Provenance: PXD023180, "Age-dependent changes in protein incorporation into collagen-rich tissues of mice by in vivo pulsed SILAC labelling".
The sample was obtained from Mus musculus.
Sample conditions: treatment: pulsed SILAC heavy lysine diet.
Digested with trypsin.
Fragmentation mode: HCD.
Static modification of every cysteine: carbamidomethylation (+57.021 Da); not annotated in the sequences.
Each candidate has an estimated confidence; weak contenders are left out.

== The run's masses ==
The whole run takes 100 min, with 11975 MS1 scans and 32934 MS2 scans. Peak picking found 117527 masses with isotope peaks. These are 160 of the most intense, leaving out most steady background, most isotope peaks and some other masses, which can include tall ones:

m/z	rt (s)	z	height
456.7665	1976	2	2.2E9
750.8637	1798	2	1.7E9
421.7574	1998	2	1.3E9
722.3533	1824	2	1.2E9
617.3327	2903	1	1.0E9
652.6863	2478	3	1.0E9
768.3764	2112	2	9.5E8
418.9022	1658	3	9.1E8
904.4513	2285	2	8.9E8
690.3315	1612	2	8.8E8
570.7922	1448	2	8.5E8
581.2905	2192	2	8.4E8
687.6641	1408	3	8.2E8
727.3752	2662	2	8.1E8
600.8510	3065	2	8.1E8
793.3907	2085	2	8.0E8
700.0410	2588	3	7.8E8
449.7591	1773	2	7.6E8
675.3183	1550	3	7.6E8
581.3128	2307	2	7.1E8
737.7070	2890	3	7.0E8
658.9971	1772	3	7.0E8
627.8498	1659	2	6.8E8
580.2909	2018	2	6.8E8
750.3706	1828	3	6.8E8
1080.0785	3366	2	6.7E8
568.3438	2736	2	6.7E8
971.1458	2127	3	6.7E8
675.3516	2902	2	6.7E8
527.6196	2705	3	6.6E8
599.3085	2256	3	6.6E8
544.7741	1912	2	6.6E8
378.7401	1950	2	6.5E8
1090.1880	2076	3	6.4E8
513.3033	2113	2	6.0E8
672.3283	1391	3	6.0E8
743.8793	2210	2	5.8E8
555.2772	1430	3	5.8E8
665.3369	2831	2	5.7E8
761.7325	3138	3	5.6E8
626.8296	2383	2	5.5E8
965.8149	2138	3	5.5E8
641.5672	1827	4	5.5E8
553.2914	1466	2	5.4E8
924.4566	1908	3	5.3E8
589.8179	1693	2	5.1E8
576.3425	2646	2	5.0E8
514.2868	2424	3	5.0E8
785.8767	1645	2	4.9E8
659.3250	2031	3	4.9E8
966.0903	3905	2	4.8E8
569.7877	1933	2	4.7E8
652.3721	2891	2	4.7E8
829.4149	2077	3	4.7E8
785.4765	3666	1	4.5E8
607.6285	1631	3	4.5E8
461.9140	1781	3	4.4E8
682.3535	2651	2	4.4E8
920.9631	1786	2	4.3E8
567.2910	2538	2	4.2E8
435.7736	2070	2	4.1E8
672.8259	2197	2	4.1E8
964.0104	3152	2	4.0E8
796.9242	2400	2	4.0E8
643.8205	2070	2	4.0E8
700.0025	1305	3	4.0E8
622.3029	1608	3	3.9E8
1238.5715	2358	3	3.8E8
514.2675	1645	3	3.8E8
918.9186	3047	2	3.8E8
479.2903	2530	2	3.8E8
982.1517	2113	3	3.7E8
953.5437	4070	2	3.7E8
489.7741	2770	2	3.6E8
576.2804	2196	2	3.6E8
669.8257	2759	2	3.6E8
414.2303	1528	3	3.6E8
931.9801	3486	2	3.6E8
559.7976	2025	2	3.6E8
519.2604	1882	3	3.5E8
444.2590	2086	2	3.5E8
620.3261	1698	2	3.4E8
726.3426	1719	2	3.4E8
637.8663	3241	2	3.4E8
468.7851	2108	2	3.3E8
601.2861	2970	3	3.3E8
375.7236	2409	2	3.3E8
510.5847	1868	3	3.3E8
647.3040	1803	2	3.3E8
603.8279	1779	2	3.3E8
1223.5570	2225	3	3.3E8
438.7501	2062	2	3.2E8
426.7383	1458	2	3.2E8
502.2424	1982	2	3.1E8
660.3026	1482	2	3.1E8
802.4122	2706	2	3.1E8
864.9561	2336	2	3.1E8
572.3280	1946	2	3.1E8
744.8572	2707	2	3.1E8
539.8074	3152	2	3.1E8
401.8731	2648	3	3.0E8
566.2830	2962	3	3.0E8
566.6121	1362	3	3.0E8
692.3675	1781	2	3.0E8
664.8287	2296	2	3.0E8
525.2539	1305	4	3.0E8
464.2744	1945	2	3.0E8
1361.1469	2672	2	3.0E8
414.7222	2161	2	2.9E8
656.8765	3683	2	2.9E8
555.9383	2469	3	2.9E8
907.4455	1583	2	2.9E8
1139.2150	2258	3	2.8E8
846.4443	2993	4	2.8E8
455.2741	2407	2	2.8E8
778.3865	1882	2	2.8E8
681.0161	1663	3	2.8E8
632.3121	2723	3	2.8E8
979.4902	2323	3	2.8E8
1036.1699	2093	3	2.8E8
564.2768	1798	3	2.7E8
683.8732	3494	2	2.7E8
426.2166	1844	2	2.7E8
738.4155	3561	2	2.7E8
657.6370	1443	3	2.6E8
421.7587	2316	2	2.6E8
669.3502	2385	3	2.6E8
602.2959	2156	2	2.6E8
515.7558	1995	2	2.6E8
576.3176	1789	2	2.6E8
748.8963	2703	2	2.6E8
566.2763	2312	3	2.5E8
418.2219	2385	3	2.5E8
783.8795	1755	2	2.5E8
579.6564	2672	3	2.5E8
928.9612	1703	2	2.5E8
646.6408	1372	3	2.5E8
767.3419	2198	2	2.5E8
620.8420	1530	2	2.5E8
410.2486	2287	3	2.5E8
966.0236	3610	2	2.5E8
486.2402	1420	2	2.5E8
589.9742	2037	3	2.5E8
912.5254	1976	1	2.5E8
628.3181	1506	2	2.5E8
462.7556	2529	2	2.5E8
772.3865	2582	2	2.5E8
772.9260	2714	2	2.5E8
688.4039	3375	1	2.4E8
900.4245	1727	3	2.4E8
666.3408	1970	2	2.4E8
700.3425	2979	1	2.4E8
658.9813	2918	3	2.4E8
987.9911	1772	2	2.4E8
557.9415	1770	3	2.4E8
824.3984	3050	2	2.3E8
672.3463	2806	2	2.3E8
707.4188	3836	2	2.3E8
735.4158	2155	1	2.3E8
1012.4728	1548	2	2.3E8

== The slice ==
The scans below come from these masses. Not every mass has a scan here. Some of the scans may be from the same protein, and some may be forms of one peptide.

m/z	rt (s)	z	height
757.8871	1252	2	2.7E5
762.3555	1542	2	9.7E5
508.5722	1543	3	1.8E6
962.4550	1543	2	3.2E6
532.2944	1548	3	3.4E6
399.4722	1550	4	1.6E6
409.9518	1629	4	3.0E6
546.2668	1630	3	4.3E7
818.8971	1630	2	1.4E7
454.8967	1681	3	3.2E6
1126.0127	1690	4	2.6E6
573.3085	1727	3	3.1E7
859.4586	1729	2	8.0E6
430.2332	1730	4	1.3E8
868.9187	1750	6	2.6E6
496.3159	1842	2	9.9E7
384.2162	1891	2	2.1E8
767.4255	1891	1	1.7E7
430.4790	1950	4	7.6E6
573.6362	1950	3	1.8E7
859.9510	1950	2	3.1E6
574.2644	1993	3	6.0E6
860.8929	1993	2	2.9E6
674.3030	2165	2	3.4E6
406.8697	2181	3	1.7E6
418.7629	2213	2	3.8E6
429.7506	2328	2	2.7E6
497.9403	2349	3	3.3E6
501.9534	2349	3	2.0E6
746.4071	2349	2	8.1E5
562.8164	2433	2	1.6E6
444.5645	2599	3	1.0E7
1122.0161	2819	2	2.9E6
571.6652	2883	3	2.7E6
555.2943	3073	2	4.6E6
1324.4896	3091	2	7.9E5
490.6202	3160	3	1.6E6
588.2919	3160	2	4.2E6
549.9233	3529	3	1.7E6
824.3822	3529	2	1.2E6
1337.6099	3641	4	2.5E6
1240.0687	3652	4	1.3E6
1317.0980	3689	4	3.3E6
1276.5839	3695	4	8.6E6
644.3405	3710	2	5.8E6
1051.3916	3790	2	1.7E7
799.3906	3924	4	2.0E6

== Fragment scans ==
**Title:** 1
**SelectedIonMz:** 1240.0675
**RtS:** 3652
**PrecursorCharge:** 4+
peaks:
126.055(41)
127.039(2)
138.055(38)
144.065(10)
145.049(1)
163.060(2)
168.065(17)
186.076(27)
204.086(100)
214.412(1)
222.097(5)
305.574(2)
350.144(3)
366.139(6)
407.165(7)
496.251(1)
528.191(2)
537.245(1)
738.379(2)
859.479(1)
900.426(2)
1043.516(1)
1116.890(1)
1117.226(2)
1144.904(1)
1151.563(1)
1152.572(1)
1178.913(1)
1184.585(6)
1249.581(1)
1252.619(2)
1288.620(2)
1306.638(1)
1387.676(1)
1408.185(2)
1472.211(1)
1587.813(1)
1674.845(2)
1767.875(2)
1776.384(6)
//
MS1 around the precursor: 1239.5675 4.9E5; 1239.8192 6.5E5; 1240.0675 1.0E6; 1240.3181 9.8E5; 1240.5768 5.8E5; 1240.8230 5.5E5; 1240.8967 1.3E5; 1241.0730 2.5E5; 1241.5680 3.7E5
Suggested sequence: VPNNALEGLENLTALYLHHNEIQEVGSSMR, glycosylated (about 1607 Da of glycan, composition uncertain), taking the precursor as the M+2 isotope peak 90%
Protein: Fibromodulin (Fmod, P50608)
What each peak is: 537.245 is y5, 1249.581 is y11, 900.426 is y15 2+, 496.251 is b5, 738.379 is b7, 1151.563 is b11, 138.055 is HexNAc fragment, 144.065 is HexNAc fragment, 168.065 is HexNAc-2H2O, 186.076 is HexNAc-H2O, 204.086 is HexNAc, 366.139 is HexHexNAc, 528.191 is Hex2HexNAc, 1116.890 is Y0 3+, 1184.585 is Y1 3+, 1674.845 is Y0 2+, 1776.384 is Y1 2+, 1117.226 is Y0 3+ isotope, 1152.572 is b11 isotope

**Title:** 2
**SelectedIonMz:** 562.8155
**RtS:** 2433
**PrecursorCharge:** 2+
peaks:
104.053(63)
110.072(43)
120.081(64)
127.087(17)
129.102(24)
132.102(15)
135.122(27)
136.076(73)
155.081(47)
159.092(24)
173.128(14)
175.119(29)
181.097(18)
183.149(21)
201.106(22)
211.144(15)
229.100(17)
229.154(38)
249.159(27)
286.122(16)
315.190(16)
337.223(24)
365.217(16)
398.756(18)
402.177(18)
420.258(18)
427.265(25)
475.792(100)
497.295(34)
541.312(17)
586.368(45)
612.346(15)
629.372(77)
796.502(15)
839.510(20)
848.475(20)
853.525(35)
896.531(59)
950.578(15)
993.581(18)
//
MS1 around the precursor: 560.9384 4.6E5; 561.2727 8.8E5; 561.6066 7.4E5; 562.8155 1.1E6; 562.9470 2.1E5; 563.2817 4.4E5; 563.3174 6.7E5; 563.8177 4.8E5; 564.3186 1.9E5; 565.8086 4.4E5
Suggested sequence: MPGPLPR(cit)SLR 90%
Protein: Fibromodulin (Fmod, P50608)
What each peak is: 175.119 is y1, 629.372 is y5, 315.190 is y5 2+, 839.510 is y7, 420.258 is y7 2+, 896.531 is y8, 993.581 is y9, 497.295 is y9 2+, 229.100 is b2, 286.122 is b3, 612.346 is y5-NH3, 201.106 is a2, 365.217 is PGPL internal, 104.053 is imm(M)

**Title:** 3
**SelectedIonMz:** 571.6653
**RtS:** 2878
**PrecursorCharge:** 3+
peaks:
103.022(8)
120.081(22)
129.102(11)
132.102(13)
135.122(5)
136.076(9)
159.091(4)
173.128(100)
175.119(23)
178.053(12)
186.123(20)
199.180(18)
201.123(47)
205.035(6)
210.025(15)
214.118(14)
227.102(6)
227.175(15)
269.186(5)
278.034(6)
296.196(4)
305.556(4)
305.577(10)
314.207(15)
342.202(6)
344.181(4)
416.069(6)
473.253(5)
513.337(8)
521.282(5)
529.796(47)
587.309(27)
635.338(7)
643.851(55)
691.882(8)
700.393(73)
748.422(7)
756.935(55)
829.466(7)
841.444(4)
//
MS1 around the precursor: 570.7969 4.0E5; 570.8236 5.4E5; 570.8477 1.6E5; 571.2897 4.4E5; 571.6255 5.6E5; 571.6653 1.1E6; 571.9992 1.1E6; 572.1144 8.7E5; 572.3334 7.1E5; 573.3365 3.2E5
Suggested sequence: SLILLDLSYNHLRR 99%
Protein: Fibromodulin (Fmod, P50608)
What each peak is: 175.119 is y1, 473.253 is y7 2+, 529.796 is y8 2+, 587.309 is y9 2+, 643.851 is y10 2+, 700.393 is y11 2+, 756.935 is y12 2+, 201.123 is b2, 314.207 is b3, 691.882 is b12 2+, 841.444 is y6-NH3, 521.282 is y8-NH3 2+, 748.422 is y12-NH3 2+, 296.196 is b3-H2O, 173.128 is a2, 199.180 is LI-CO internal, 227.175 is LI internal, 342.202 is LLD internal, 136.076 is imm(Y)

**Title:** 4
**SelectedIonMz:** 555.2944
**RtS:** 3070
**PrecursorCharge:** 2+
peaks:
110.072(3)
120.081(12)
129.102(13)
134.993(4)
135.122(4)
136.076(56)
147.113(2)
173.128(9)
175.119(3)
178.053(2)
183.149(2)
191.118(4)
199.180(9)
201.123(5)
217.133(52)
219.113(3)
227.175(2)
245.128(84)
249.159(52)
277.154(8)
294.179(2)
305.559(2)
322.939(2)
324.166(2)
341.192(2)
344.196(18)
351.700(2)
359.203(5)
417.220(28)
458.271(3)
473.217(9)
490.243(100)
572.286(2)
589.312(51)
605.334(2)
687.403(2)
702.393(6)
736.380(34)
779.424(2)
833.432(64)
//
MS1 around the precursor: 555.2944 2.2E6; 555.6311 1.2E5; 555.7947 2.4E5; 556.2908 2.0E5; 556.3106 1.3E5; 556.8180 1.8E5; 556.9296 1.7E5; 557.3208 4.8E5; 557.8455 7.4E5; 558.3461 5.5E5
Suggested sequence: YLPFVPSRM 99%
Protein: Fibromodulin (Fmod, P50608)
What each peak is: 490.243 is y4, 589.312 is y5, 736.380 is y6, 833.432 is y7, 417.220 is y7 2+, 277.154 is b2, 473.217 is y4-NH3, 572.286 is y5-NH3, 249.159 is a2, 217.133 is PF-CO internal, 245.128 is PF internal, 341.192 is PSR internal, 344.196 is PFV internal, 120.081 is imm(F), 136.076 is imm(Y)

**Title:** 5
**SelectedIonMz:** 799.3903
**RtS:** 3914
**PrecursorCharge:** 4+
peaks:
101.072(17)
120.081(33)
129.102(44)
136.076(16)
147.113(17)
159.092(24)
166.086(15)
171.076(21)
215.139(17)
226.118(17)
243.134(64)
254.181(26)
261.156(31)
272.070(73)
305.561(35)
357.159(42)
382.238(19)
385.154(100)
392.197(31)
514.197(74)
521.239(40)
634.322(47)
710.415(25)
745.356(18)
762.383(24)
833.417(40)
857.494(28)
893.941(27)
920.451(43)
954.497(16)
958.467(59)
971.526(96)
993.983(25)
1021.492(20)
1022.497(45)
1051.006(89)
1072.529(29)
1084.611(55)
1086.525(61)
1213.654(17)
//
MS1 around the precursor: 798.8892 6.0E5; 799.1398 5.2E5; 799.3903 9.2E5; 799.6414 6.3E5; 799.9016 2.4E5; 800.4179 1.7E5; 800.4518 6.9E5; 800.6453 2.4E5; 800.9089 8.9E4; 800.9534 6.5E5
Suggested sequence: SDLSRELEEISERLEEAGGATSAQVEM(ox)NK 90%
Protein: Myosin-8 (Myh8, P13542)
What each peak is: 147.113 is y1, 261.156 is y2, 893.941 is b15 2+, 958.467 is b16 2+, 993.983 is b17 2+, 1022.497 is b18 2+, 1051.006 is b19 2+, 1086.525 is b20 2+, 129.102 is y1-H2O, 101.072 is imm(Q)

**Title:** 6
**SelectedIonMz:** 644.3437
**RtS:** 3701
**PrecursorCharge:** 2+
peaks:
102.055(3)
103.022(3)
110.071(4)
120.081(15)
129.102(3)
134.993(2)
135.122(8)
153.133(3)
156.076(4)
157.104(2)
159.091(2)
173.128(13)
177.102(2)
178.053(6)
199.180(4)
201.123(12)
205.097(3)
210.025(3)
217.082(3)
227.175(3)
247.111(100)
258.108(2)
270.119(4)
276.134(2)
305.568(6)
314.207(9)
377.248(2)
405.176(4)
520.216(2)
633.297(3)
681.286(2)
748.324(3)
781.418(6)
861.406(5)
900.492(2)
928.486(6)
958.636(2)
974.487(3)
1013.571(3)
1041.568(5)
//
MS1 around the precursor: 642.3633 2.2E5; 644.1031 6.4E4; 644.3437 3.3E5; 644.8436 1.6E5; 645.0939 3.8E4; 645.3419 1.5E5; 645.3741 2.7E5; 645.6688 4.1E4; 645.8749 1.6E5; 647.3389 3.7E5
Suggested sequence: SLILLDLSYNH 90%
Protein: Fibromodulin (Fmod, P50608)
What each peak is: 156.076 is y1, 270.119 is y2, 520.216 is y4, 633.297 is y5, 748.324 is y6, 861.406 is y7, 974.487 is y8, 201.123 is b2, 314.207 is b3, 173.128 is a2, 110.071 is imm(H)

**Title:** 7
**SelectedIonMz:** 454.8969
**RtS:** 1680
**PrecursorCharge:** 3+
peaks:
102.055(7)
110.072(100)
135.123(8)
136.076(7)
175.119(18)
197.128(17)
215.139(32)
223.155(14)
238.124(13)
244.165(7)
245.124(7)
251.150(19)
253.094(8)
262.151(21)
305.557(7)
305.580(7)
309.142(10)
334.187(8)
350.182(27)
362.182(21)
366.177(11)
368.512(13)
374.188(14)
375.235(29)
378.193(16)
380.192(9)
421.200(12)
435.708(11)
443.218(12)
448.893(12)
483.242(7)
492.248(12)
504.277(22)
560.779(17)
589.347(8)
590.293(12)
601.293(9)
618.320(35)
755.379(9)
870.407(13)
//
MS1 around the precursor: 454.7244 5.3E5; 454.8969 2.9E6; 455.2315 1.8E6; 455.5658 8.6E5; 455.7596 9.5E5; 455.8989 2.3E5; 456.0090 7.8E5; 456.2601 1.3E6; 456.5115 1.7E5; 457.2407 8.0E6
Suggested sequence: ELHLDHNQ(deam)ISR 90% / ELHLDHN(deam)QISR 10%
The peaks do not settle the modification site.
Protein: Fibromodulin (Fmod, P50608)
What each peak is (first sequence): 175.119 is y1, 262.151 is y2, 375.235 is y3, 504.277 is y4, 618.320 is y5, 755.379 is y6, 378.193 is y6 2+, 870.407 is y7, 435.708 is y7 2+, 492.248 is y8 2+, 560.779 is y9 2+, 374.188 is y9 3+, 380.192 is b3, 245.124 is y2-NH3, 601.293 is y5-NH3, 483.242 is y8-H2O 2+, 362.182 is b3-H2O, 590.293 is b5-H2O, 421.200 is b7-H2O 2+, 102.055 is a1, 215.139 is a2, 448.893 is p-H2O 3+, 223.155 is LH-CO internal, 251.150 is LH internal, 253.094 is DH internal, 366.177 is HLD internal, 110.072 is imm(H)

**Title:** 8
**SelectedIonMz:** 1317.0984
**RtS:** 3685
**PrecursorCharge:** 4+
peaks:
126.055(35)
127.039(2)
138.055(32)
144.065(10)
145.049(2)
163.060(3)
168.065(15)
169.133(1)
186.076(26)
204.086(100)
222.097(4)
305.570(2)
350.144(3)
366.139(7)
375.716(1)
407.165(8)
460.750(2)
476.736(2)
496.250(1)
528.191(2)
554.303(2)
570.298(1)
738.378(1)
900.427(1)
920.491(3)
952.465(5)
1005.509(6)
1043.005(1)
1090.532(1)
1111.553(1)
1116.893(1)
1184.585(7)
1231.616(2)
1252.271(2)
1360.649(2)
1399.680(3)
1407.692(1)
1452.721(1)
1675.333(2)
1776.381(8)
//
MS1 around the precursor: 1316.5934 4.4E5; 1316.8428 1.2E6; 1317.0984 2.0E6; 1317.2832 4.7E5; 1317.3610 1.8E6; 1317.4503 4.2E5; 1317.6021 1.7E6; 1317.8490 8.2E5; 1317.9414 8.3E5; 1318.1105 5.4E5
Suggested sequence: not identified

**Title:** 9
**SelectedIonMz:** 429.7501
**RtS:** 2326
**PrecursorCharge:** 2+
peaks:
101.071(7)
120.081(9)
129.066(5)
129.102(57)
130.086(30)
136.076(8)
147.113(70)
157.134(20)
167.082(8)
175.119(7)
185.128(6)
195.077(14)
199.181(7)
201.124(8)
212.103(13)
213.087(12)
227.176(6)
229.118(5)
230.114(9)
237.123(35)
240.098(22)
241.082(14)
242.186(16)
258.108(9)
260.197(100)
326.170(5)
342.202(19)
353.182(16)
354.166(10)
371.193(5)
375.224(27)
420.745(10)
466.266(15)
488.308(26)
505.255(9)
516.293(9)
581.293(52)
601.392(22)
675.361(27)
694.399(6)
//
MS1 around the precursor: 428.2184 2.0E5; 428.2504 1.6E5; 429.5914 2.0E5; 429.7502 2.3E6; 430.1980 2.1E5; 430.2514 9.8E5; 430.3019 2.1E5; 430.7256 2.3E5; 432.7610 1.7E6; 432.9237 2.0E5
Suggested sequence: QELLDIK 99%
Protein: Prelamin-A/C (Lmna, P48678) (or a close relative)
What each peak is: 147.113 is y1, 260.197 is y2, 375.224 is y3, 488.308 is y4, 601.392 is y5, 258.108 is b2, 371.193 is b3, 129.102 is y1-H2O, 130.086 is y1-NH3, 242.186 is y2-H2O, 240.098 is b2-H2O, 241.082 is b2-NH3, 353.182 is b3-H2O, 354.166 is b3-NH3, 466.266 is b4-H2O, 581.293 is b5-H2O, 101.071 is a1, 230.114 is a2, 420.745 is p-H2O 2+, 199.181 is LL-CO internal, 201.124 is LD-CO internal, 227.176 is LL internal, 229.118 is LD internal, 342.202 is LLD internal

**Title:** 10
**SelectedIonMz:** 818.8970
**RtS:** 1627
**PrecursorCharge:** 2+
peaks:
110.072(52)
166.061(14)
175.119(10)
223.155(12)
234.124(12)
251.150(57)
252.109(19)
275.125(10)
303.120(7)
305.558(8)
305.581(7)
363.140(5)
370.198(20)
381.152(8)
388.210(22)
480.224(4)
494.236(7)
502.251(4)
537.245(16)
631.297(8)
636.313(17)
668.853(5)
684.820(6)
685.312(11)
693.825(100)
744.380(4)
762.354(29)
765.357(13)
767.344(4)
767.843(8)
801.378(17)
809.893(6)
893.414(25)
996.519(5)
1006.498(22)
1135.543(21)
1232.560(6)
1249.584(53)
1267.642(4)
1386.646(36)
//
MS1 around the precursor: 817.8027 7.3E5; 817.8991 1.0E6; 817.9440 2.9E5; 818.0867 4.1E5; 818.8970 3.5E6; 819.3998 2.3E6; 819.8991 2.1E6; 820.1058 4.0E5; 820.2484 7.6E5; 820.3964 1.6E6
Suggested sequence: LHHNEIQEVGSSMR 99%
Protein: Fibromodulin (Fmod, P50608)
What each peak is: 175.119 is y1, 480.224 is y4, 537.245 is y5, 636.313 is y6, 765.357 is y7, 893.414 is y8, 1006.498 is y9, 1135.543 is y10, 1249.584 is y11, 1386.646 is y12, 693.825 is y12 2+, 762.354 is y13 2+, 251.150 is b2, 388.210 is b3, 502.251 is b4, 631.297 is b5, 744.380 is b6, 1232.560 is y11-NH3, 684.820 is y12-H2O 2+, 685.312 is y12-NH3 2+, 370.198 is b3-H2O, 223.155 is a2, 809.893 is p-H2O 2+, 252.109 is HN internal, 275.125 is HH internal, 363.140 is HNE-H2O internal, 381.152 is HNE internal, 494.236 is HNEI internal, 110.072 is imm(H)

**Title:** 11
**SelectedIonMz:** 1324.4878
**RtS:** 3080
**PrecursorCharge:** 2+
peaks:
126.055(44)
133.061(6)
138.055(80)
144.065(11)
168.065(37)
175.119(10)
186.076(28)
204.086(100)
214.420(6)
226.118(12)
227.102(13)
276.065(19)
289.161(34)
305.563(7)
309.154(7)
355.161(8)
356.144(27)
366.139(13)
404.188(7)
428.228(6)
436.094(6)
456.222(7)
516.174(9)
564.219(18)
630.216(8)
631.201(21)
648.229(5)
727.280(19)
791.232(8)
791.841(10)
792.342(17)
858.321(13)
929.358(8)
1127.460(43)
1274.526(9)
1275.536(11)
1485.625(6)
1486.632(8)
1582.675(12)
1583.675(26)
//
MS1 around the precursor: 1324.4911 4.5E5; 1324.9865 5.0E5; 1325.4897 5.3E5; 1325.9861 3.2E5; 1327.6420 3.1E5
Suggested sequence: DCPQ(deam)ECDCPPNFPTAMYCDNR 85% / DCPQECDCPPNFPTAMYCDNR with an M+1 precursor 10%
The 1 Da shift has two readings: isotope or deamidation.
Protein: Fibromodulin (Fmod, P50608)
What each peak is (first sequence): 175.119 is y1, 289.161 is y2, 404.188 is y3, 564.219 is y4, 727.280 is y5, 858.321 is y6, 929.358 is y7, 1127.460 is y9, 1274.526 is y10, 1485.625 is y12, 1582.675 is y13, 791.841 is y13 2+, 276.065 is b2, 631.201 is b5, 791.232 is b6, 309.154 is PPN internal, 356.144 is PQ(deam)E internal, 436.094 is CDC internal, 456.222 is PPNF internal, 516.174 is CPQ(deam)E internal, 792.342 is y13 2+ isotope, 1275.536 is y10 isotope, 1486.632 is y12 isotope

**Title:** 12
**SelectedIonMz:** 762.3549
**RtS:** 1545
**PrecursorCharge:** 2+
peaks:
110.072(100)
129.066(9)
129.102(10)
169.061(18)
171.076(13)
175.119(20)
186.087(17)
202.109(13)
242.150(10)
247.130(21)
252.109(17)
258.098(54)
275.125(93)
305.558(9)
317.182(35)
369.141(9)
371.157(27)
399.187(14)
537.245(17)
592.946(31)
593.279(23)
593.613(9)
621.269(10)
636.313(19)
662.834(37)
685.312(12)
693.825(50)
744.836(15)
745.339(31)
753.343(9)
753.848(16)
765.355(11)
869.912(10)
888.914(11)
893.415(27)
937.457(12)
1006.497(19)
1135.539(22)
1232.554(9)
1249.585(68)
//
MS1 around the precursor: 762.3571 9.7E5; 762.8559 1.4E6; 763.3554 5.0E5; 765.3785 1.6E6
Relative to scan 10, this peptide measures about 113.08 Da lighter. Recurring here: that scan's y5, y6, y7, y8, y9, y10, y11 and y12 2+. Moved by the same mass: scan 10's b3 to 275.125 (b2 here).
Suggested sequence: HHNEIQEVGSSMR 99%
Protein: Fibromodulin (Fmod, P50608)
What each peak is: 175.119 is y1, 537.245 is y5, 636.313 is y6, 765.355 is y7, 893.415 is y8, 1006.497 is y9, 1135.539 is y10, 1249.585 is y11, 693.825 is y12 2+, 275.125 is b2, 1232.554 is y11-NH3, 685.312 is y12-NH3 2+, 371.157 is b3-H2O, 247.130 is a2, 753.343 is p-H2O 2+, 753.848 is p-NH3 2+, 242.150 is IQ internal, 252.109 is HN internal, 110.072 is imm(H)

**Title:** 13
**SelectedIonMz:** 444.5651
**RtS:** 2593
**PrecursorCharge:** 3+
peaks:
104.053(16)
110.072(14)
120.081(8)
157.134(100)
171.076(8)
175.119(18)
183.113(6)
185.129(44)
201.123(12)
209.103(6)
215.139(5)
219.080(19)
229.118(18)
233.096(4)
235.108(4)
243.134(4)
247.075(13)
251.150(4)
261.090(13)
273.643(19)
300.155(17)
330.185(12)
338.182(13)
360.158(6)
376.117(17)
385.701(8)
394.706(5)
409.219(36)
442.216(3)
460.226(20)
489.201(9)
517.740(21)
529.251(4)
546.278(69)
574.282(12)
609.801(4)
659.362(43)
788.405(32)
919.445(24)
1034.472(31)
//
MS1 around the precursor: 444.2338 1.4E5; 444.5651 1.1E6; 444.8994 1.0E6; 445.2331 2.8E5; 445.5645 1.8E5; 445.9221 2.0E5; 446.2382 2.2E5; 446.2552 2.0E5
Suggested sequence: LALDMEIHAYR 99%
Protein: Prelamin-A/C (Lmna, P48678)
What each peak is: 175.119 is y1, 338.182 is y2, 409.219 is y3, 546.278 is y4, 273.643 is y4 2+, 659.362 is y5, 330.185 is y5 2+, 788.405 is y6, 394.706 is y6 2+, 919.445 is y7, 460.226 is y7 2+, 1034.472 is y8, 517.740 is y8 2+, 574.282 is y9 2+, 609.801 is y10 2+, 185.129 is b2, 529.251 is y4-NH3, 385.701 is y6-H2O 2+, 157.134 is a2, 201.123 is LD-CO internal, 209.103 is HA internal, 215.139 is EI-CO internal, 219.080 is DM-CO internal, 229.118 is LD internal, 233.096 is ME-CO internal, 235.108 is AY internal, 243.134 is EI internal, 247.075 is DM internal, 251.150 is IH internal, 261.090 is ME internal, 300.155 is ALD internal, 360.158 is LDM internal, 376.117 is DME internal, 489.201 is LDME internal, 104.053 is imm(M), 110.072 is imm(H)

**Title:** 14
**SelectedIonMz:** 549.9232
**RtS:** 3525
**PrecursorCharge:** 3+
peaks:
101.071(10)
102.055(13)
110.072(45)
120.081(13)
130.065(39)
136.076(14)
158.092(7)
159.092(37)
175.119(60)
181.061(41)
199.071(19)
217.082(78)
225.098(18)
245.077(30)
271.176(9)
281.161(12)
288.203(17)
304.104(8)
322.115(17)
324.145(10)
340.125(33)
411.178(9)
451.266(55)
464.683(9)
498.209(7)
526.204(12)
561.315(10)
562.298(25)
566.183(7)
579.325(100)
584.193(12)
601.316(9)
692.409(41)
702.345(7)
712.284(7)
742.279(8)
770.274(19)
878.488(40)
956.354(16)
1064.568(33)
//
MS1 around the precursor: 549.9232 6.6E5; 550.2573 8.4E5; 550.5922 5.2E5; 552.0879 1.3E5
Suggested sequence: DEDSHWWIQYLR 99%
Protein: Fibromodulin (Fmod, P50608)
What each peak is: 175.119 is y1, 288.203 is y2, 451.266 is y3, 579.325 is y4, 692.409 is y5, 878.488 is y6, 1064.568 is y7, 601.316 is y8 2+, 702.345 is y10 2+, 245.077 is b2, 584.193 is b5, 770.274 is b6, 956.354 is b7, 158.092 is y1-NH3, 271.176 is y2-NH3, 561.315 is y4-H2O, 562.298 is y4-NH3, 566.183 is b5-H2O, 217.082 is a2, 742.279 is a6, 225.098 is SH internal, 322.115 is DSH-H2O internal, 324.145 is HW internal, 340.125 is DSH internal, 411.178 is SHW internal, 526.204 is DSHW internal, 101.071 is imm(Q), 102.055 is imm(E), 110.072 is imm(H), 136.076 is imm(Y), 159.092 is imm(W)

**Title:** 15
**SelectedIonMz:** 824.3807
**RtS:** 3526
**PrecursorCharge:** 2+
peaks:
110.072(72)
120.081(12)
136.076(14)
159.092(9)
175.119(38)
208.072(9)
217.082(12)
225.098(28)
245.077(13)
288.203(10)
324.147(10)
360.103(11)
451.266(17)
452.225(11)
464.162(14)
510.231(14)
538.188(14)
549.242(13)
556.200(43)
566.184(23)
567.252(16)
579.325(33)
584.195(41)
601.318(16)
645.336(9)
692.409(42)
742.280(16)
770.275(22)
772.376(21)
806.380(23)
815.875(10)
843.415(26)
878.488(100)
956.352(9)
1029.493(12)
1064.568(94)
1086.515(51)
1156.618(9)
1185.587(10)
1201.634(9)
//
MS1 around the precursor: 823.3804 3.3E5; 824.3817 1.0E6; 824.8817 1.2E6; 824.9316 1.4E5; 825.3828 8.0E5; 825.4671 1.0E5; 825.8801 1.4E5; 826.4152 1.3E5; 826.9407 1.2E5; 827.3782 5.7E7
Same neutral mass as scan 14, at another charge and at about the same time. Shared peaks include scan 14's y1, y2, y3, y4, y5, y6, y7 and y8 2+.
Suggested sequence: DEDSHWWIQYLR 99%
Protein: Fibromodulin (Fmod, P50608)
What each peak is: 175.119 is y1, 288.203 is y2, 451.266 is y3, 579.325 is y4, 692.409 is y5, 878.488 is y6, 1064.568 is y7, 1201.634 is y8, 601.318 is y8 2+, 245.077 is b2, 360.103 is b3, 584.195 is b5, 770.275 is b6, 956.352 is b7, 566.184 is b5-H2O, 217.082 is a2, 556.200 is a5, 742.280 is a6, 815.875 is p-NH3 2+, 225.098 is SH internal, 324.147 is HW internal, 110.072 is imm(H), 136.076 is imm(Y), 159.092 is imm(W)

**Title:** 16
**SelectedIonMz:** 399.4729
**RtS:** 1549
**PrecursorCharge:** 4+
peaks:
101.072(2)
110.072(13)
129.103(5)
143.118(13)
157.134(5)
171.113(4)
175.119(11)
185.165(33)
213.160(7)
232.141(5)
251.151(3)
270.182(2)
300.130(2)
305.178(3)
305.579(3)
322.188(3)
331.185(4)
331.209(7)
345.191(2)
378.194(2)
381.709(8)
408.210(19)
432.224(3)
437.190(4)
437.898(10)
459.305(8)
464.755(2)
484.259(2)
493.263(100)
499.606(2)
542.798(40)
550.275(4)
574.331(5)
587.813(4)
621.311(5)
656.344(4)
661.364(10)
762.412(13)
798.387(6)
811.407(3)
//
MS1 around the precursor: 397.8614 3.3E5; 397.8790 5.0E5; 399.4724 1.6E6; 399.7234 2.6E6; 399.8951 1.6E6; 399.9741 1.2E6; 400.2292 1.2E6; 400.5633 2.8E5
Suggested sequence: VALHGNQITSDKVGR 99%
Protein: Fibromodulin (Fmod, P50608)
What each peak is: 175.119 is y1, 232.141 is y2, 331.209 is y3, 459.305 is y4, 574.331 is y5, 661.364 is y6, 331.185 is y6 2+, 762.412 is y7, 381.709 is y7 2+, 587.813 is y11 2+, 656.344 is y12 2+, 437.898 is y12 3+, 171.113 is b2, 143.118 is a2, 300.130 is GNQ internal, 322.188 is ALH internal, 437.190 is HGNQ internal, 101.072 is imm(Q), 110.072 is imm(H)

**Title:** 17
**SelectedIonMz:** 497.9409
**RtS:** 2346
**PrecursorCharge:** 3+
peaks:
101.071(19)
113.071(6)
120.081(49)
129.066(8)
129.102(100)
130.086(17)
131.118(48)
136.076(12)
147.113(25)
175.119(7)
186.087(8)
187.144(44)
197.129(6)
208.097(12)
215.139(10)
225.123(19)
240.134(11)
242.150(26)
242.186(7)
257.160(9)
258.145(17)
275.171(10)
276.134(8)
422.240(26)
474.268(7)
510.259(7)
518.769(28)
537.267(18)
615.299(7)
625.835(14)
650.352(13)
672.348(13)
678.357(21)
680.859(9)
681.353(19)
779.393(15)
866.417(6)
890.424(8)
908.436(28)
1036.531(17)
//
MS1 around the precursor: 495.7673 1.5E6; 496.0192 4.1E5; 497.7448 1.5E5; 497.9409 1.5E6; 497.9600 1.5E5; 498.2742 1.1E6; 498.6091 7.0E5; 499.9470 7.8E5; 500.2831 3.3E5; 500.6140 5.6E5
Suggested sequence: LQTLKEELDFQK 99%
Protein: Prelamin-A/C (Lmna, P48678)
What each peak is: 147.113 is y1, 275.171 is y2, 422.240 is y3, 537.267 is y4, 650.352 is y5, 779.393 is y6, 908.436 is y7, 1036.531 is y8, 518.769 is y8 2+, 625.835 is y10 2+, 242.150 is b2, 129.102 is y1-H2O, 130.086 is y1-NH3, 257.160 is y2-H2O, 258.145 is y2-NH3, 890.424 is y7-H2O, 510.259 is y8-NH3 2+, 680.859 is y11-H2O 2+, 681.353 is y11-NH3 2+, 225.123 is b2-NH3, 187.144 is TL-CO internal, 197.129 is TL-H2O internal, 215.139 is TL internal, 242.186 is LK internal, 276.134 is FQ internal, 101.071 is imm(Q), 120.081 is imm(F)

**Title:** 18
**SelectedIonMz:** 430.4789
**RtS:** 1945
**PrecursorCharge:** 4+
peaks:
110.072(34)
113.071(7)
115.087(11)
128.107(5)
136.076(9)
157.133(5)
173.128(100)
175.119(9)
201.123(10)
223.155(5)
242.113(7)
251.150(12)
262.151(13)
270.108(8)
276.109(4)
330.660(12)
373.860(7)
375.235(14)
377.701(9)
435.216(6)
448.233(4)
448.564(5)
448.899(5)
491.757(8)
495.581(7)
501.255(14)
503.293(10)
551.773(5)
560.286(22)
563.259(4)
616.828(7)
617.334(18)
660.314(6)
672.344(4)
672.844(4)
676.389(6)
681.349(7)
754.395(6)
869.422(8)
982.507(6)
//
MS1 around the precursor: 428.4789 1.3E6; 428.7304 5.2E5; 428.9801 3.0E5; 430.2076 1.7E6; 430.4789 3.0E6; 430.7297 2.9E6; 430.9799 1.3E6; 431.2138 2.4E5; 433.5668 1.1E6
Against scan 7, this peptide measures about 356.22 Da heavier. Shared peaks include that scan's y1, y2 and y3.
Suggested sequence: SLR(cit)ELHLDHNQISR 90%
Protein: Fibromodulin (Fmod, P50608)
What each peak is: 175.119 is y1, 262.151 is y2, 375.235 is y3, 503.293 is y4, 617.334 is y5, 754.395 is y6, 377.701 is y6 2+, 869.422 is y7, 435.216 is y7 2+, 982.507 is y8, 491.757 is y8 2+, 560.286 is y9 2+, 373.860 is y9 3+, 616.828 is y10 2+, 681.349 is y11 2+, 201.123 is b2, 551.773 is y9-NH3 2+, 672.344 is y11-H2O 2+, 173.128 is a2, 223.155 is LH-CO internal, 251.150 is LH internal, 110.072 is imm(H), 672.844 is y11-H2O 2+ isotope

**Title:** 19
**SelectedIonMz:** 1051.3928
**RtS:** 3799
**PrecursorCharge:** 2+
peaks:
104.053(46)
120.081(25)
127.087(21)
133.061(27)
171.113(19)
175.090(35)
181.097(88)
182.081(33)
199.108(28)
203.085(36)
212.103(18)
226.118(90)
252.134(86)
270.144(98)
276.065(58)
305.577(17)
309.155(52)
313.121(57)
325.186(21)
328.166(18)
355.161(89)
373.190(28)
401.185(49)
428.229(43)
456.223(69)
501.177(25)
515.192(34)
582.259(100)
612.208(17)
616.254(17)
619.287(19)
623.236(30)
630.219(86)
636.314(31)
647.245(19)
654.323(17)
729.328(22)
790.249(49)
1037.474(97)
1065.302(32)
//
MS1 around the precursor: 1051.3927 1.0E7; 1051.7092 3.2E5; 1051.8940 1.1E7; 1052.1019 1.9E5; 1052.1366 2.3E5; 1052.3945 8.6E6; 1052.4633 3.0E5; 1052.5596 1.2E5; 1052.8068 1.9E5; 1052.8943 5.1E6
Suggested sequence: DCPQECDCPPNFPTAMY 99%
Protein: Fibromodulin (Fmod, P50608)
What each peak is: 182.081 is y1, 313.121 is y2, 582.259 is y5, 729.328 is y6, 1037.474 is y9, 276.065 is b2, 501.177 is b4, 630.219 is b5, 790.249 is b6, 1065.302 is b8, 612.208 is b5-H2O, 252.134 is PTA-H2O internal, 270.144 is PTA internal, 309.155 is PPN internal, 355.161 is PQE internal, 401.185 is PTAM internal, 456.223 is PPNF internal, 515.192 is CPQE internal, 654.323 is PPNFPT internal, 104.053 is imm(M), 120.081 is imm(F)

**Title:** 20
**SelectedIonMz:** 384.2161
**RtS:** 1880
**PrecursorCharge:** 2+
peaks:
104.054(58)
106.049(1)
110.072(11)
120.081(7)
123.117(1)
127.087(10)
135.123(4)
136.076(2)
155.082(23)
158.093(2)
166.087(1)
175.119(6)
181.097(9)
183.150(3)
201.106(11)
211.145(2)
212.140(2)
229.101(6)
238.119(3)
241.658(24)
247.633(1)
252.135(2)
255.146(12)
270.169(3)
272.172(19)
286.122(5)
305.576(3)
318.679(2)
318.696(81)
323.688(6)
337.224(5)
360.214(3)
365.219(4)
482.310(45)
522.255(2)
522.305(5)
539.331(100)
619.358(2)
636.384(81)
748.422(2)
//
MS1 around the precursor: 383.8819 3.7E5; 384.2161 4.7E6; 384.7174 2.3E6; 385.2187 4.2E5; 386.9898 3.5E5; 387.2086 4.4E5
Against scan 2, this peptide measures about 357.20 Da lighter. Shared peaks include that scan's b2, b3 and y1. Shifted by that mass, divided by the ion's charge: that scan's y5 to 272.172 (y2 here), y7 to 482.310 (y4 here), y7 2+ to 241.658 (y4 2+ here), y8 to 539.331 (y5 here), y9 to 636.384 (y6 here).
Suggested sequence: MPGPLPR 98%
Protein: Fibromodulin (Fmod, P50608)
What each peak is: 175.119 is y1, 272.172 is y2, 482.310 is y4, 241.658 is y4 2+, 539.331 is y5, 270.169 is y5 2+, 636.384 is y6, 318.696 is y6 2+, 229.101 is b2, 286.122 is b3, 158.093 is y1-NH3, 255.146 is y2-NH3, 522.305 is y5-NH3, 619.358 is y6-NH3, 201.106 is a2, 127.087 is PG-CO internal, 155.082 is PG internal, 183.150 is PL-CO internal, 211.145 is PL internal, 252.135 is PGP internal, 365.219 is PGPL internal, 104.054 is imm(M)

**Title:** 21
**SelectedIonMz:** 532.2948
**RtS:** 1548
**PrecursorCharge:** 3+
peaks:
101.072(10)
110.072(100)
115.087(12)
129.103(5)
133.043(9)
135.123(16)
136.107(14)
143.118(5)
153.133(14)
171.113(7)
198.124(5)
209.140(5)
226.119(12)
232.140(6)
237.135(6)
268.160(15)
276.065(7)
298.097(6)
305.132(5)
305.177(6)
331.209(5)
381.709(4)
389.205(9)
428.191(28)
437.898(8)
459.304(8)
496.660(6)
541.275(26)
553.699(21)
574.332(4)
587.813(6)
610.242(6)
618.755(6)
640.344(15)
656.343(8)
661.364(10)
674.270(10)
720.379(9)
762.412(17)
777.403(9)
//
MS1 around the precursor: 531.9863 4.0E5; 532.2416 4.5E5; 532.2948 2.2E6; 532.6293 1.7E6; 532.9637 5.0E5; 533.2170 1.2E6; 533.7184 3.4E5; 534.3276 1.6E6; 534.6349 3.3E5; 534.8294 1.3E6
Same neutral mass as scan 16, at another charge and at about the same time. Recurring here: that scan's y4, y5, y6, y7, y7 2+, y11 2+, y12 2+ and y12 3+.
Suggested sequence: VALHGNQITSDKVGR 99%
Protein: Fibromodulin (Fmod, P50608)
What each peak is: 232.140 is y2, 331.209 is y3, 459.304 is y4, 574.332 is y5, 661.364 is y6, 762.412 is y7, 381.709 is y7 2+, 587.813 is y11 2+, 656.343 is y12 2+, 437.898 is y12 3+, 171.113 is b2, 720.379 is b7, 143.118 is a2, 101.072 is imm(Q), 110.072 is imm(H)

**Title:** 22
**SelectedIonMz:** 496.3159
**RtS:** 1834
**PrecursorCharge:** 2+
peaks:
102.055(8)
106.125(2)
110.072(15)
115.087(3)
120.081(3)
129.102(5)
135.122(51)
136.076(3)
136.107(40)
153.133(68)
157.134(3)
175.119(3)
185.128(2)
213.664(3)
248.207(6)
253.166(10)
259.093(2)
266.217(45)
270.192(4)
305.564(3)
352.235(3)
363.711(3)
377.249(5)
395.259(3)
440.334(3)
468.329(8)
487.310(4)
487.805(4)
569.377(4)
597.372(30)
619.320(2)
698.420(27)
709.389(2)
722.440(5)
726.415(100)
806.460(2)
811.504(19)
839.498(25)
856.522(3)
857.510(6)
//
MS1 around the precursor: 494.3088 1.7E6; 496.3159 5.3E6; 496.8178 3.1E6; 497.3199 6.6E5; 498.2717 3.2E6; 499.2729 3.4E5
Suggested sequence: QK(+6)K(+6)AEELK(+6) 90%
Protein: SPATS2-like protein (Spats2l, Q91WJ7)
What each peak is: 153.133 is y1, 266.217 is y2, 395.259 is y3, 468.329 is b4, 597.372 is b5, 726.415 is b6, 363.711 is b6 2+, 839.498 is b7, 135.122 is y1-H2O, 136.107 is y1-NH3, 248.207 is y2-H2O, 377.249 is y3-H2O, 709.389 is b6-NH3, 440.334 is a4, 569.377 is a5, 698.420 is a6, 811.504 is a7, 487.310 is p-H2O 2+, 487.805 is p-NH3 2+, 259.093 is EE internal, 102.055 is imm(E)

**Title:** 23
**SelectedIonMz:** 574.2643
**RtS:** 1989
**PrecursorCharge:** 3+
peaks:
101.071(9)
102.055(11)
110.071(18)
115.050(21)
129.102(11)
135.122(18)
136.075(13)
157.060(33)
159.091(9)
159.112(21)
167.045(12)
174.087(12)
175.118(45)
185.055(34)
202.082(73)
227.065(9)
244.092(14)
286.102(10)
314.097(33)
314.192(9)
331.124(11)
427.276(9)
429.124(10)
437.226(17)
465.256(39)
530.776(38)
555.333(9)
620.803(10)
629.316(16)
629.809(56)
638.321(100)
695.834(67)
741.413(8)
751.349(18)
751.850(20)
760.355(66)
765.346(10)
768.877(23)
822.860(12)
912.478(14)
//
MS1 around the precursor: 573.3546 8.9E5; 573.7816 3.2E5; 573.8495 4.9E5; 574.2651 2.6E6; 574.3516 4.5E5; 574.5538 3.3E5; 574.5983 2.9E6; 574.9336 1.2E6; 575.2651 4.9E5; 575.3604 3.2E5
Suggested sequence: SNEDQSMGNWQIRR 90%
Protein: Prelamin-A/C (Lmna, P48678)
What each peak is: 175.118 is y1, 465.256 is y7 2+, 530.776 is y8 2+, 638.321 is y10 2+, 695.834 is y11 2+, 760.355 is y12 2+, 202.082 is b2, 331.124 is b3, 314.192 is y2-NH3, 427.276 is y3-NH3, 555.333 is y4-NH3, 741.413 is y5-NH3, 912.478 is y7-NH3, 629.316 is y10-H2O 2+, 629.809 is y10-NH3 2+, 751.349 is y12-H2O 2+, 185.055 is b2-NH3, 314.097 is b3-NH3, 429.124 is b4-NH3, 174.087 is a2, 244.092 is NE internal, 101.071 is imm(Q), 102.055 is imm(E), 159.091 is imm(W), 751.850 is y12-H2O 2+ isotope

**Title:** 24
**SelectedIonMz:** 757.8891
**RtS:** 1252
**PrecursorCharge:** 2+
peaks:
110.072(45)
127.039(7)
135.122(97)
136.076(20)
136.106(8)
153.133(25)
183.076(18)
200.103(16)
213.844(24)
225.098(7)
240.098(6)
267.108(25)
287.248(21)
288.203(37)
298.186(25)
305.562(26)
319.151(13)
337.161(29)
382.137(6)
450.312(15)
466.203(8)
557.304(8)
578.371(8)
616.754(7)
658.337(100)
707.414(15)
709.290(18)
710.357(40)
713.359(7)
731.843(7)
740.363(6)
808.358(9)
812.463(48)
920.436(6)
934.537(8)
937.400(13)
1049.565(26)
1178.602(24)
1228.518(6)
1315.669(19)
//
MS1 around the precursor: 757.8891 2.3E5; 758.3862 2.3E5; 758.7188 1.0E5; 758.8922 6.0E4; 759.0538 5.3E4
Suggested sequence: AQHEDQVEQYK(+6)K(+6) 99%
Protein: Prelamin-A/C (Lmna, P48678)
What each peak is: 153.133 is y1, 287.248 is y2, 450.312 is y3, 578.371 is y4, 707.414 is y5, 934.537 is y7, 1049.565 is y8, 1178.602 is y9, 1315.669 is y10, 658.337 is y10 2+, 200.103 is b2, 337.161 is b3, 466.203 is b4, 709.290 is b6, 808.358 is b7, 937.400 is b8, 1228.518 is b10, 135.122 is y1-H2O, 136.106 is y1-NH3, 713.359 is y11-H2O 2+, 183.076 is b2-NH3, 319.151 is b3-H2O, 267.108 is HE internal, 298.186 is YK(+6) internal, 382.137 is HED internal, 110.072 is imm(H), 136.076 is imm(Y)

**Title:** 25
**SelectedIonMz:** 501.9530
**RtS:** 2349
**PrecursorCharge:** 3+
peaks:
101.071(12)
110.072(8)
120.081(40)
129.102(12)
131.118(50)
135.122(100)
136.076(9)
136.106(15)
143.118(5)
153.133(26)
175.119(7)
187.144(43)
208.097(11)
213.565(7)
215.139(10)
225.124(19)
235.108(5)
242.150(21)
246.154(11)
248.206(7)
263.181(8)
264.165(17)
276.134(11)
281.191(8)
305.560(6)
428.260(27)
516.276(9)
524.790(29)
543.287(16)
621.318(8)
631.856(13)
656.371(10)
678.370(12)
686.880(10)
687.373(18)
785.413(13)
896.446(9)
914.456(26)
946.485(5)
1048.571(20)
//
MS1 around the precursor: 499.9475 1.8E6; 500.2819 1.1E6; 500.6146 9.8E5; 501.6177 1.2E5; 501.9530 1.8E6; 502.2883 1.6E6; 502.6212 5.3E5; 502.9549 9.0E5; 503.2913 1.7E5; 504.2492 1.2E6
Compared with scan 17, the neutral mass is about 12.04 Da heavier. Shared peaks include that scan's b2. Moved by the same mass, divided by the ion's charge: that scan's y8 to 1048.571, y8 2+ to 524.790, y10 2+ to 631.856.
Suggested sequence: LQTLK(+6)EELDFQK(+6) 99%
Protein: Prelamin-A/C (Lmna, P48678)
What each peak is: 153.133 is y1, 281.191 is y2, 428.260 is y3, 543.287 is y4, 656.371 is y5, 785.413 is y6, 914.456 is y7, 1048.571 is y8, 524.790 is y8 2+, 631.856 is y10 2+, 242.150 is b2, 135.122 is y1-H2O, 136.106 is y1-NH3, 263.181 is y2-H2O, 264.165 is y2-NH3, 896.446 is y7-H2O, 516.276 is y8-NH3 2+, 686.880 is y11-H2O 2+, 687.373 is y11-NH3 2+, 225.124 is b2-NH3, 187.144 is TL-CO internal, 215.139 is TL internal, 248.206 is LK(+6) internal, 276.134 is FQ internal, 101.071 is imm(Q), 120.081 is imm(F)

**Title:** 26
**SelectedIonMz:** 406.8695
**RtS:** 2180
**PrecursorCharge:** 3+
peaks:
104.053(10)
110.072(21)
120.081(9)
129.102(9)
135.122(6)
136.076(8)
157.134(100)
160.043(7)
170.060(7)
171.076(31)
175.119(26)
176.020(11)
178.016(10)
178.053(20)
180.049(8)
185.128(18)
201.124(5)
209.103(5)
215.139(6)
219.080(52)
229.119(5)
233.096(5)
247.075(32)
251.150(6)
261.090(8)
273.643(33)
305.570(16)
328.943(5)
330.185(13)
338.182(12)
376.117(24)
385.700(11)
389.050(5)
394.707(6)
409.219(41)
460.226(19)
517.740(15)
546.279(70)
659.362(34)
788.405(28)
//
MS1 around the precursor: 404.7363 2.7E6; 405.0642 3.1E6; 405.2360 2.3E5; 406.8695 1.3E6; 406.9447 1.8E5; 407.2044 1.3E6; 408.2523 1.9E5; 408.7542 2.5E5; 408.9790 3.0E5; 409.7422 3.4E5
Compared with scan 13, this peptide measures about 113.09 Da lighter. The peaks in common include that scan's y4, y4 2+, y5, y5 2+, y6, y6 2+, y7 2+ and y8 2+.
Suggested sequence: ALDMEIHAYR 99%
Protein: Prelamin-A/C (Lmna, P48678)
What each peak is: 175.119 is y1, 338.182 is y2, 409.219 is y3, 546.279 is y4, 273.643 is y4 2+, 659.362 is y5, 330.185 is y5 2+, 788.405 is y6, 394.707 is y6 2+, 460.226 is y7 2+, 517.740 is y8 2+, 185.128 is b2, 385.700 is y6-H2O 2+, 157.134 is a2, 201.124 is LD-CO internal, 209.103 is HA internal, 219.080 is DM-CO internal, 229.119 is LD internal, 233.096 is ME-CO internal, 247.075 is DM internal, 251.150 is IH internal, 261.090 is ME internal, 376.117 is DME internal, 104.053 is imm(M), 110.072 is imm(H), 136.076 is imm(Y)

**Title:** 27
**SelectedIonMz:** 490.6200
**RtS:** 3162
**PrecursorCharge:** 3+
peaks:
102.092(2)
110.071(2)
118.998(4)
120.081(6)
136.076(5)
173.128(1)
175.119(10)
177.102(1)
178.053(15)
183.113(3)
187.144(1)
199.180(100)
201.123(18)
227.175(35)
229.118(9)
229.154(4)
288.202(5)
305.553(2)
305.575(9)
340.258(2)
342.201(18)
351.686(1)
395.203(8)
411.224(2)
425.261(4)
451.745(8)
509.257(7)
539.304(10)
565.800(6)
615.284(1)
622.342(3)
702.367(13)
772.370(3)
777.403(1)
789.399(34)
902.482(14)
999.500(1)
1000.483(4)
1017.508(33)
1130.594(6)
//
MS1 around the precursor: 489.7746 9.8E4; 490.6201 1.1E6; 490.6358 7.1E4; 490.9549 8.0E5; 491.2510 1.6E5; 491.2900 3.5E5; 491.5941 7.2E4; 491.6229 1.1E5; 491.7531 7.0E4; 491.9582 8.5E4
Suggested sequence: LILLDLSYNHLR 99%
Protein: Fibromodulin (Fmod, P50608)
What each peak is: 175.119 is y1, 288.202 is y2, 425.261 is y3, 539.304 is y4, 702.367 is y5, 351.686 is y5 2+, 789.399 is y6, 395.203 is y6 2+, 902.482 is y7, 451.745 is y7 2+, 1017.508 is y8, 509.257 is y8 2+, 1130.594 is y9, 565.800 is y9 2+, 622.342 is y10 2+, 227.175 is b2, 340.258 is b3, 772.370 is y6-NH3, 999.500 is y8-H2O, 1000.483 is y8-NH3, 199.180 is a2, 173.128 is LS-CO internal, 183.113 is LS-H2O internal, 201.123 is LS internal, 229.118 is LD internal, 342.201 is LLD internal, 110.071 is imm(H), 136.076 is imm(Y)

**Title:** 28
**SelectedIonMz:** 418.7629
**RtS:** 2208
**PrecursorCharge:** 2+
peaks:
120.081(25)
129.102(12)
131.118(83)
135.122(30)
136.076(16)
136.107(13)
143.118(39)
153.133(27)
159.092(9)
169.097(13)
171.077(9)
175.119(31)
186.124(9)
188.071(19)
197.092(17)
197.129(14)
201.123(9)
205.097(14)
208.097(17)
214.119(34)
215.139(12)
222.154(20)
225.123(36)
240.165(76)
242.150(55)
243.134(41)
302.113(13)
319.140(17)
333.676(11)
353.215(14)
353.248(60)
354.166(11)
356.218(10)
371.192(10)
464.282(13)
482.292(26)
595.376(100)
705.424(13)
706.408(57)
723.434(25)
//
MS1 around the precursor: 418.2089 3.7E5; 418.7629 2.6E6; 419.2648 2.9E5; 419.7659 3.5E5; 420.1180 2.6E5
Suggested sequence: LQLELSK(+6) 99%
Protein: Prelamin-A/C (Lmna, P48678)
What each peak is: 153.133 is y1, 240.165 is y2, 353.248 is y3, 482.292 is y4, 595.376 is y5, 723.434 is y6, 242.150 is b2, 135.122 is y1-H2O, 136.107 is y1-NH3, 222.154 is y2-H2O, 464.282 is y4-H2O, 705.424 is y6-H2O, 706.408 is y6-NH3, 353.215 is y6-H2O 2+, 225.123 is b2-NH3, 201.123 is LS internal, 215.139 is LE-CO internal, 243.134 is LE internal, 356.218 is LEL internal, 371.192 is QLE internal

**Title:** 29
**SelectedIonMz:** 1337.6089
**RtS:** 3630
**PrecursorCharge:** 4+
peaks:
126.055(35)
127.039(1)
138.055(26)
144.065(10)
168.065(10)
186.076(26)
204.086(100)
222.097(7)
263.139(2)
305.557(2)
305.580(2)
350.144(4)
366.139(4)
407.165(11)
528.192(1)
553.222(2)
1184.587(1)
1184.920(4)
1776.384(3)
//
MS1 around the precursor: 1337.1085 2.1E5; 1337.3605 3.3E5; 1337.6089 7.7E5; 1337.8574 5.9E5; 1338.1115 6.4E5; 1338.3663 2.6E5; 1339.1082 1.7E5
Suggested sequence: no reliable match

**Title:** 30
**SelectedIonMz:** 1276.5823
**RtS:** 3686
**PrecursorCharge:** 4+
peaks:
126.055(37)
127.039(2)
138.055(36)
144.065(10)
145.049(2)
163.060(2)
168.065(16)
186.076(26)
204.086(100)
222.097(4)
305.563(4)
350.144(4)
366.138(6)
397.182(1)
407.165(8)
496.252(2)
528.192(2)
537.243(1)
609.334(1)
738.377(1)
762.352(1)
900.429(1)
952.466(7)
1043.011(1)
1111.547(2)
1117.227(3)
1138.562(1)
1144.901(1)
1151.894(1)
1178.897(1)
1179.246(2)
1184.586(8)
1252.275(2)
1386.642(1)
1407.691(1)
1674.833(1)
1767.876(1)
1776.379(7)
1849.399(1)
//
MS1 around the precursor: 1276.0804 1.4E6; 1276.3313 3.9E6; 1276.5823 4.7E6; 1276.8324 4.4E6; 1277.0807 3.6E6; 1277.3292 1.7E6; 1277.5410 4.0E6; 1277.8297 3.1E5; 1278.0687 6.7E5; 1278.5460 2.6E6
Suggested sequence: VPNNALEGLENLTALYLHHNEIQEVGSSMR plus an N-glycan near 1753 Da; its composition is open, taking the precursor as the M+2 isotope peak 90%
Protein: Fibromodulin (Fmod, P50608)
What each peak is: 537.243 is y5, 1386.642 is y12, 762.352 is y13 2+, 900.429 is y15 2+, 1043.011 is y18 2+, 496.252 is b5, 609.334 is b6, 738.377 is b7, 138.055 is HexNAc fragment, 144.065 is HexNAc fragment, 168.065 is HexNAc-2H2O, 186.076 is HexNAc-H2O, 204.086 is HexNAc, 366.138 is HexHexNAc, 528.192 is Hex2HexNAc, 1184.586 is Y1 3+, 1252.275 is Y2 3+, 1674.833 is Y0 2+, 1776.379 is Y1 2+, 1849.399 is Y1+Fuc 2+, 397.182 is PNNA internal

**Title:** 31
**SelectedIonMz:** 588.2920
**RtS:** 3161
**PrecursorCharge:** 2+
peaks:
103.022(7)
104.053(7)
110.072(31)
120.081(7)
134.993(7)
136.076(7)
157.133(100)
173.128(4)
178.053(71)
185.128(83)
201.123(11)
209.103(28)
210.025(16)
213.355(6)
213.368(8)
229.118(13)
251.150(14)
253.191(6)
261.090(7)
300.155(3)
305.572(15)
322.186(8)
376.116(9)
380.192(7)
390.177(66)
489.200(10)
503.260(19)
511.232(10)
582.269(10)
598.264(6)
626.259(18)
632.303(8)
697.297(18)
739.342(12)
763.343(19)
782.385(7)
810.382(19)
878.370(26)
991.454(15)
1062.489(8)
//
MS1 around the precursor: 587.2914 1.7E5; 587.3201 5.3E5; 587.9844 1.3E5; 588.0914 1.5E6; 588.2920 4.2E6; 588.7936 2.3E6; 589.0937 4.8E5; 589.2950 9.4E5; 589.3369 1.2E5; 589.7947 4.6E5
Compared with scan 13, this peptide measures about 156.10 Da lighter. Recurring here: scan 13's b2. Shifted by that mass: that scan's y4 to 390.177 (y3 here), y5 to 503.260 (y4 here), y6 to 632.303 (y5 here), y7 to 763.343 (y6 here), y8 to 878.370 (y7 here).
Suggested sequence: LALDMEIHAY 99%
Protein: Prelamin-A/C (Lmna, P48678)
What each peak is: 390.177 is y3, 503.260 is y4, 632.303 is y5, 763.343 is y6, 878.370 is y7, 991.454 is y8, 1062.489 is y9, 185.128 is b2, 157.133 is a2, 201.123 is LD-CO internal, 209.103 is HA internal, 229.118 is LD internal, 251.150 is IH internal, 261.090 is ME internal, 300.155 is ALD internal, 322.186 is IHA internal, 376.116 is DME internal, 380.192 is EIH internal, 489.200 is LDME internal, 511.232 is MEIH internal, 104.053 is imm(M), 110.072 is imm(H), 136.076 is imm(Y)

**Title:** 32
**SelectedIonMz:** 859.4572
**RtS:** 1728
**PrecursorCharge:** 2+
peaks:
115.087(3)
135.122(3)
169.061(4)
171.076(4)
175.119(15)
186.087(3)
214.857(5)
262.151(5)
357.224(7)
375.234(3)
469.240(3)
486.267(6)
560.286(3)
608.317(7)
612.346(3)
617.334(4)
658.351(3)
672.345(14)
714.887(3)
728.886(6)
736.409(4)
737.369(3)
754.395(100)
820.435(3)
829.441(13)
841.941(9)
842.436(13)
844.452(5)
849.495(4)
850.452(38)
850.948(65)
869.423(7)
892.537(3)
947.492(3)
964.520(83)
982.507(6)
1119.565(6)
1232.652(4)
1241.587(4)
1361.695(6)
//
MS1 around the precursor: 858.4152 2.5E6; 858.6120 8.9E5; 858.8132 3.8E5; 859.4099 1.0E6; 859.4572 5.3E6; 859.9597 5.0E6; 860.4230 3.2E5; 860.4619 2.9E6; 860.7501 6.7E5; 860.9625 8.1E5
Compared with scan 18, the neutral mass is about 0.99 Da lighter. The peaks in common include that scan's y1, y2, y3, y5, y6, y7, y8 and y9 2+.
Suggested sequence: SLRELHLDHNQISR 99%
Protein: Fibromodulin (Fmod, P50608)
What each peak is: 175.119 is y1, 262.151 is y2, 375.234 is y3, 617.334 is y5, 754.395 is y6, 869.423 is y7, 982.507 is y8, 1119.565 is y9, 560.286 is y9 2+, 1232.652 is y10, 1361.695 is y11, 357.224 is b3, 486.267 is b4, 736.409 is b6, 849.495 is b7, 964.520 is b8, 608.317 is b10 2+, 672.345 is b11 2+, 728.886 is b12 2+, 737.369 is y6-NH3, 469.240 is b4-NH3, 947.492 is b8-NH3, 850.452 is p-H2O 2+, 850.948 is p-NH3 2+

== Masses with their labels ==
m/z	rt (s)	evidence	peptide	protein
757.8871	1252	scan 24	AQHEDQVEQYK(+6)K(+6)	Lmna
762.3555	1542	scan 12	HHNEIQEVGSSMR	Fmod
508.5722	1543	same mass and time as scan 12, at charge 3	HHNEIQEVGSSMR	Fmod
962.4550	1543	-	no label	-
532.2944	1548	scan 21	VALHGNQITSDKVGR	Fmod
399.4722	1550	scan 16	VALHGNQITSDKVGR	Fmod
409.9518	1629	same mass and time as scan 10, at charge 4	LHHNEIQEVGSSMR	Fmod
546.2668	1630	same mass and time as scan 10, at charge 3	LHHNEIQEVGSSMR	Fmod
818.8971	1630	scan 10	LHHNEIQEVGSSMR	Fmod
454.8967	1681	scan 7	ELHLDHNQ(deam)ISR (site uncertain)	Fmod
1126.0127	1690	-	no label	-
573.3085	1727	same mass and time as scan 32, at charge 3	SLRELHLDHNQISR	Fmod
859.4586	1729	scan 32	SLRELHLDHNQISR	Fmod
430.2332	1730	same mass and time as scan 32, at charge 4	SLRELHLDHNQISR	Fmod
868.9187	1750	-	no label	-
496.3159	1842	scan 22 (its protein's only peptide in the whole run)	QK(+6)K(+6)AEELK(+6)	Spats2l (rests on one peptide)
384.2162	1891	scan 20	MPGPLPR	Fmod
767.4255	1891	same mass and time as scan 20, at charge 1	MPGPLPR	Fmod
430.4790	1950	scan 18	SLR(cit)ELHLDHNQISR	Fmod
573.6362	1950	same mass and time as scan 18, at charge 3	SLR(cit)ELHLDHNQISR	Fmod
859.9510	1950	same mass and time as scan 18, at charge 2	SLR(cit)ELHLDHNQISR	Fmod
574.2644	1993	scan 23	SNEDQSMGNWQIRR	Lmna
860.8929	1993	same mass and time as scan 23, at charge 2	SNEDQSMGNWQIRR	Lmna
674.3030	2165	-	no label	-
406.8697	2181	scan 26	ALDMEIHAYR	Lmna
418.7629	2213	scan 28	LQLELSK(+6)	Lmna
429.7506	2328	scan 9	QELLDIK	Lmna (or a close relative)
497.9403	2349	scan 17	LQTLKEELDFQK	Lmna
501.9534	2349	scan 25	LQTLK(+6)EELDFQK(+6)	Lmna
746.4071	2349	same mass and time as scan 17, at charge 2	LQTLKEELDFQK	Lmna
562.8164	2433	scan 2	MPGPLPR(cit)SLR	Fmod
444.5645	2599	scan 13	LALDMEIHAYR	Lmna
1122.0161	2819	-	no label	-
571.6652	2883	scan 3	SLILLDLSYNHLRR	Fmod
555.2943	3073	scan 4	YLPFVPSRM	Fmod
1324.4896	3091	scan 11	DCPQ(deam)ECDCPPNFPTAMYCDNR	Fmod
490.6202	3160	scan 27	LILLDLSYNHLR	Fmod
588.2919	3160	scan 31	LALDMEIHAY	Lmna
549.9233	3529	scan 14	DEDSHWWIQYLR	Fmod
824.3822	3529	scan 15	DEDSHWWIQYLR	Fmod
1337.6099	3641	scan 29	no label	-
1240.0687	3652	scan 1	VPNNALEGLENLTALYLHHNEIQEVGSSMR, glycosylated (about 1607 Da of glycan, composition uncertain), taking the precursor as the M+2 isotope peak	Fmod
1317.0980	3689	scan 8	no label	-
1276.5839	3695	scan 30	VPNNALEGLENLTALYLHHNEIQEVGSSMR with an N-glycan of about 1753 Da, composition not settled, taking the precursor as the M+2 isotope peak	Fmod
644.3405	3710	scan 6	SLILLDLSYNH	Fmod
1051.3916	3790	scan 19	DCPQECDCPPNFPTAMY	Fmod
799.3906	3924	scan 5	SDLSRELEEISERLEEAGGATSAQVEM(ox)NK	Myh8

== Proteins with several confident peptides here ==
- Scans 1, 2, 3, 4, 6, 7, 10, 11, 12, 14, 15, 16, 18, 19, 20, 21, 27, 30 and 32: 15 peptides of Fibromodulin (Fmod, P50608). These scans cover residues 21-32, 75-95, 99-107, 134-148, 170-220 and 224-237 of its 376 residues.
- Scans 9, 13, 17, 23, 24, 25, 26, 28 and 31: 8 peptides of Prelamin-A/C (Lmna, P48678). These scans cover residues 102-108, 197-208, 250-261, 360-377 and 458-471 of its 665 residues. 1 of the peptides could also come from a close relative.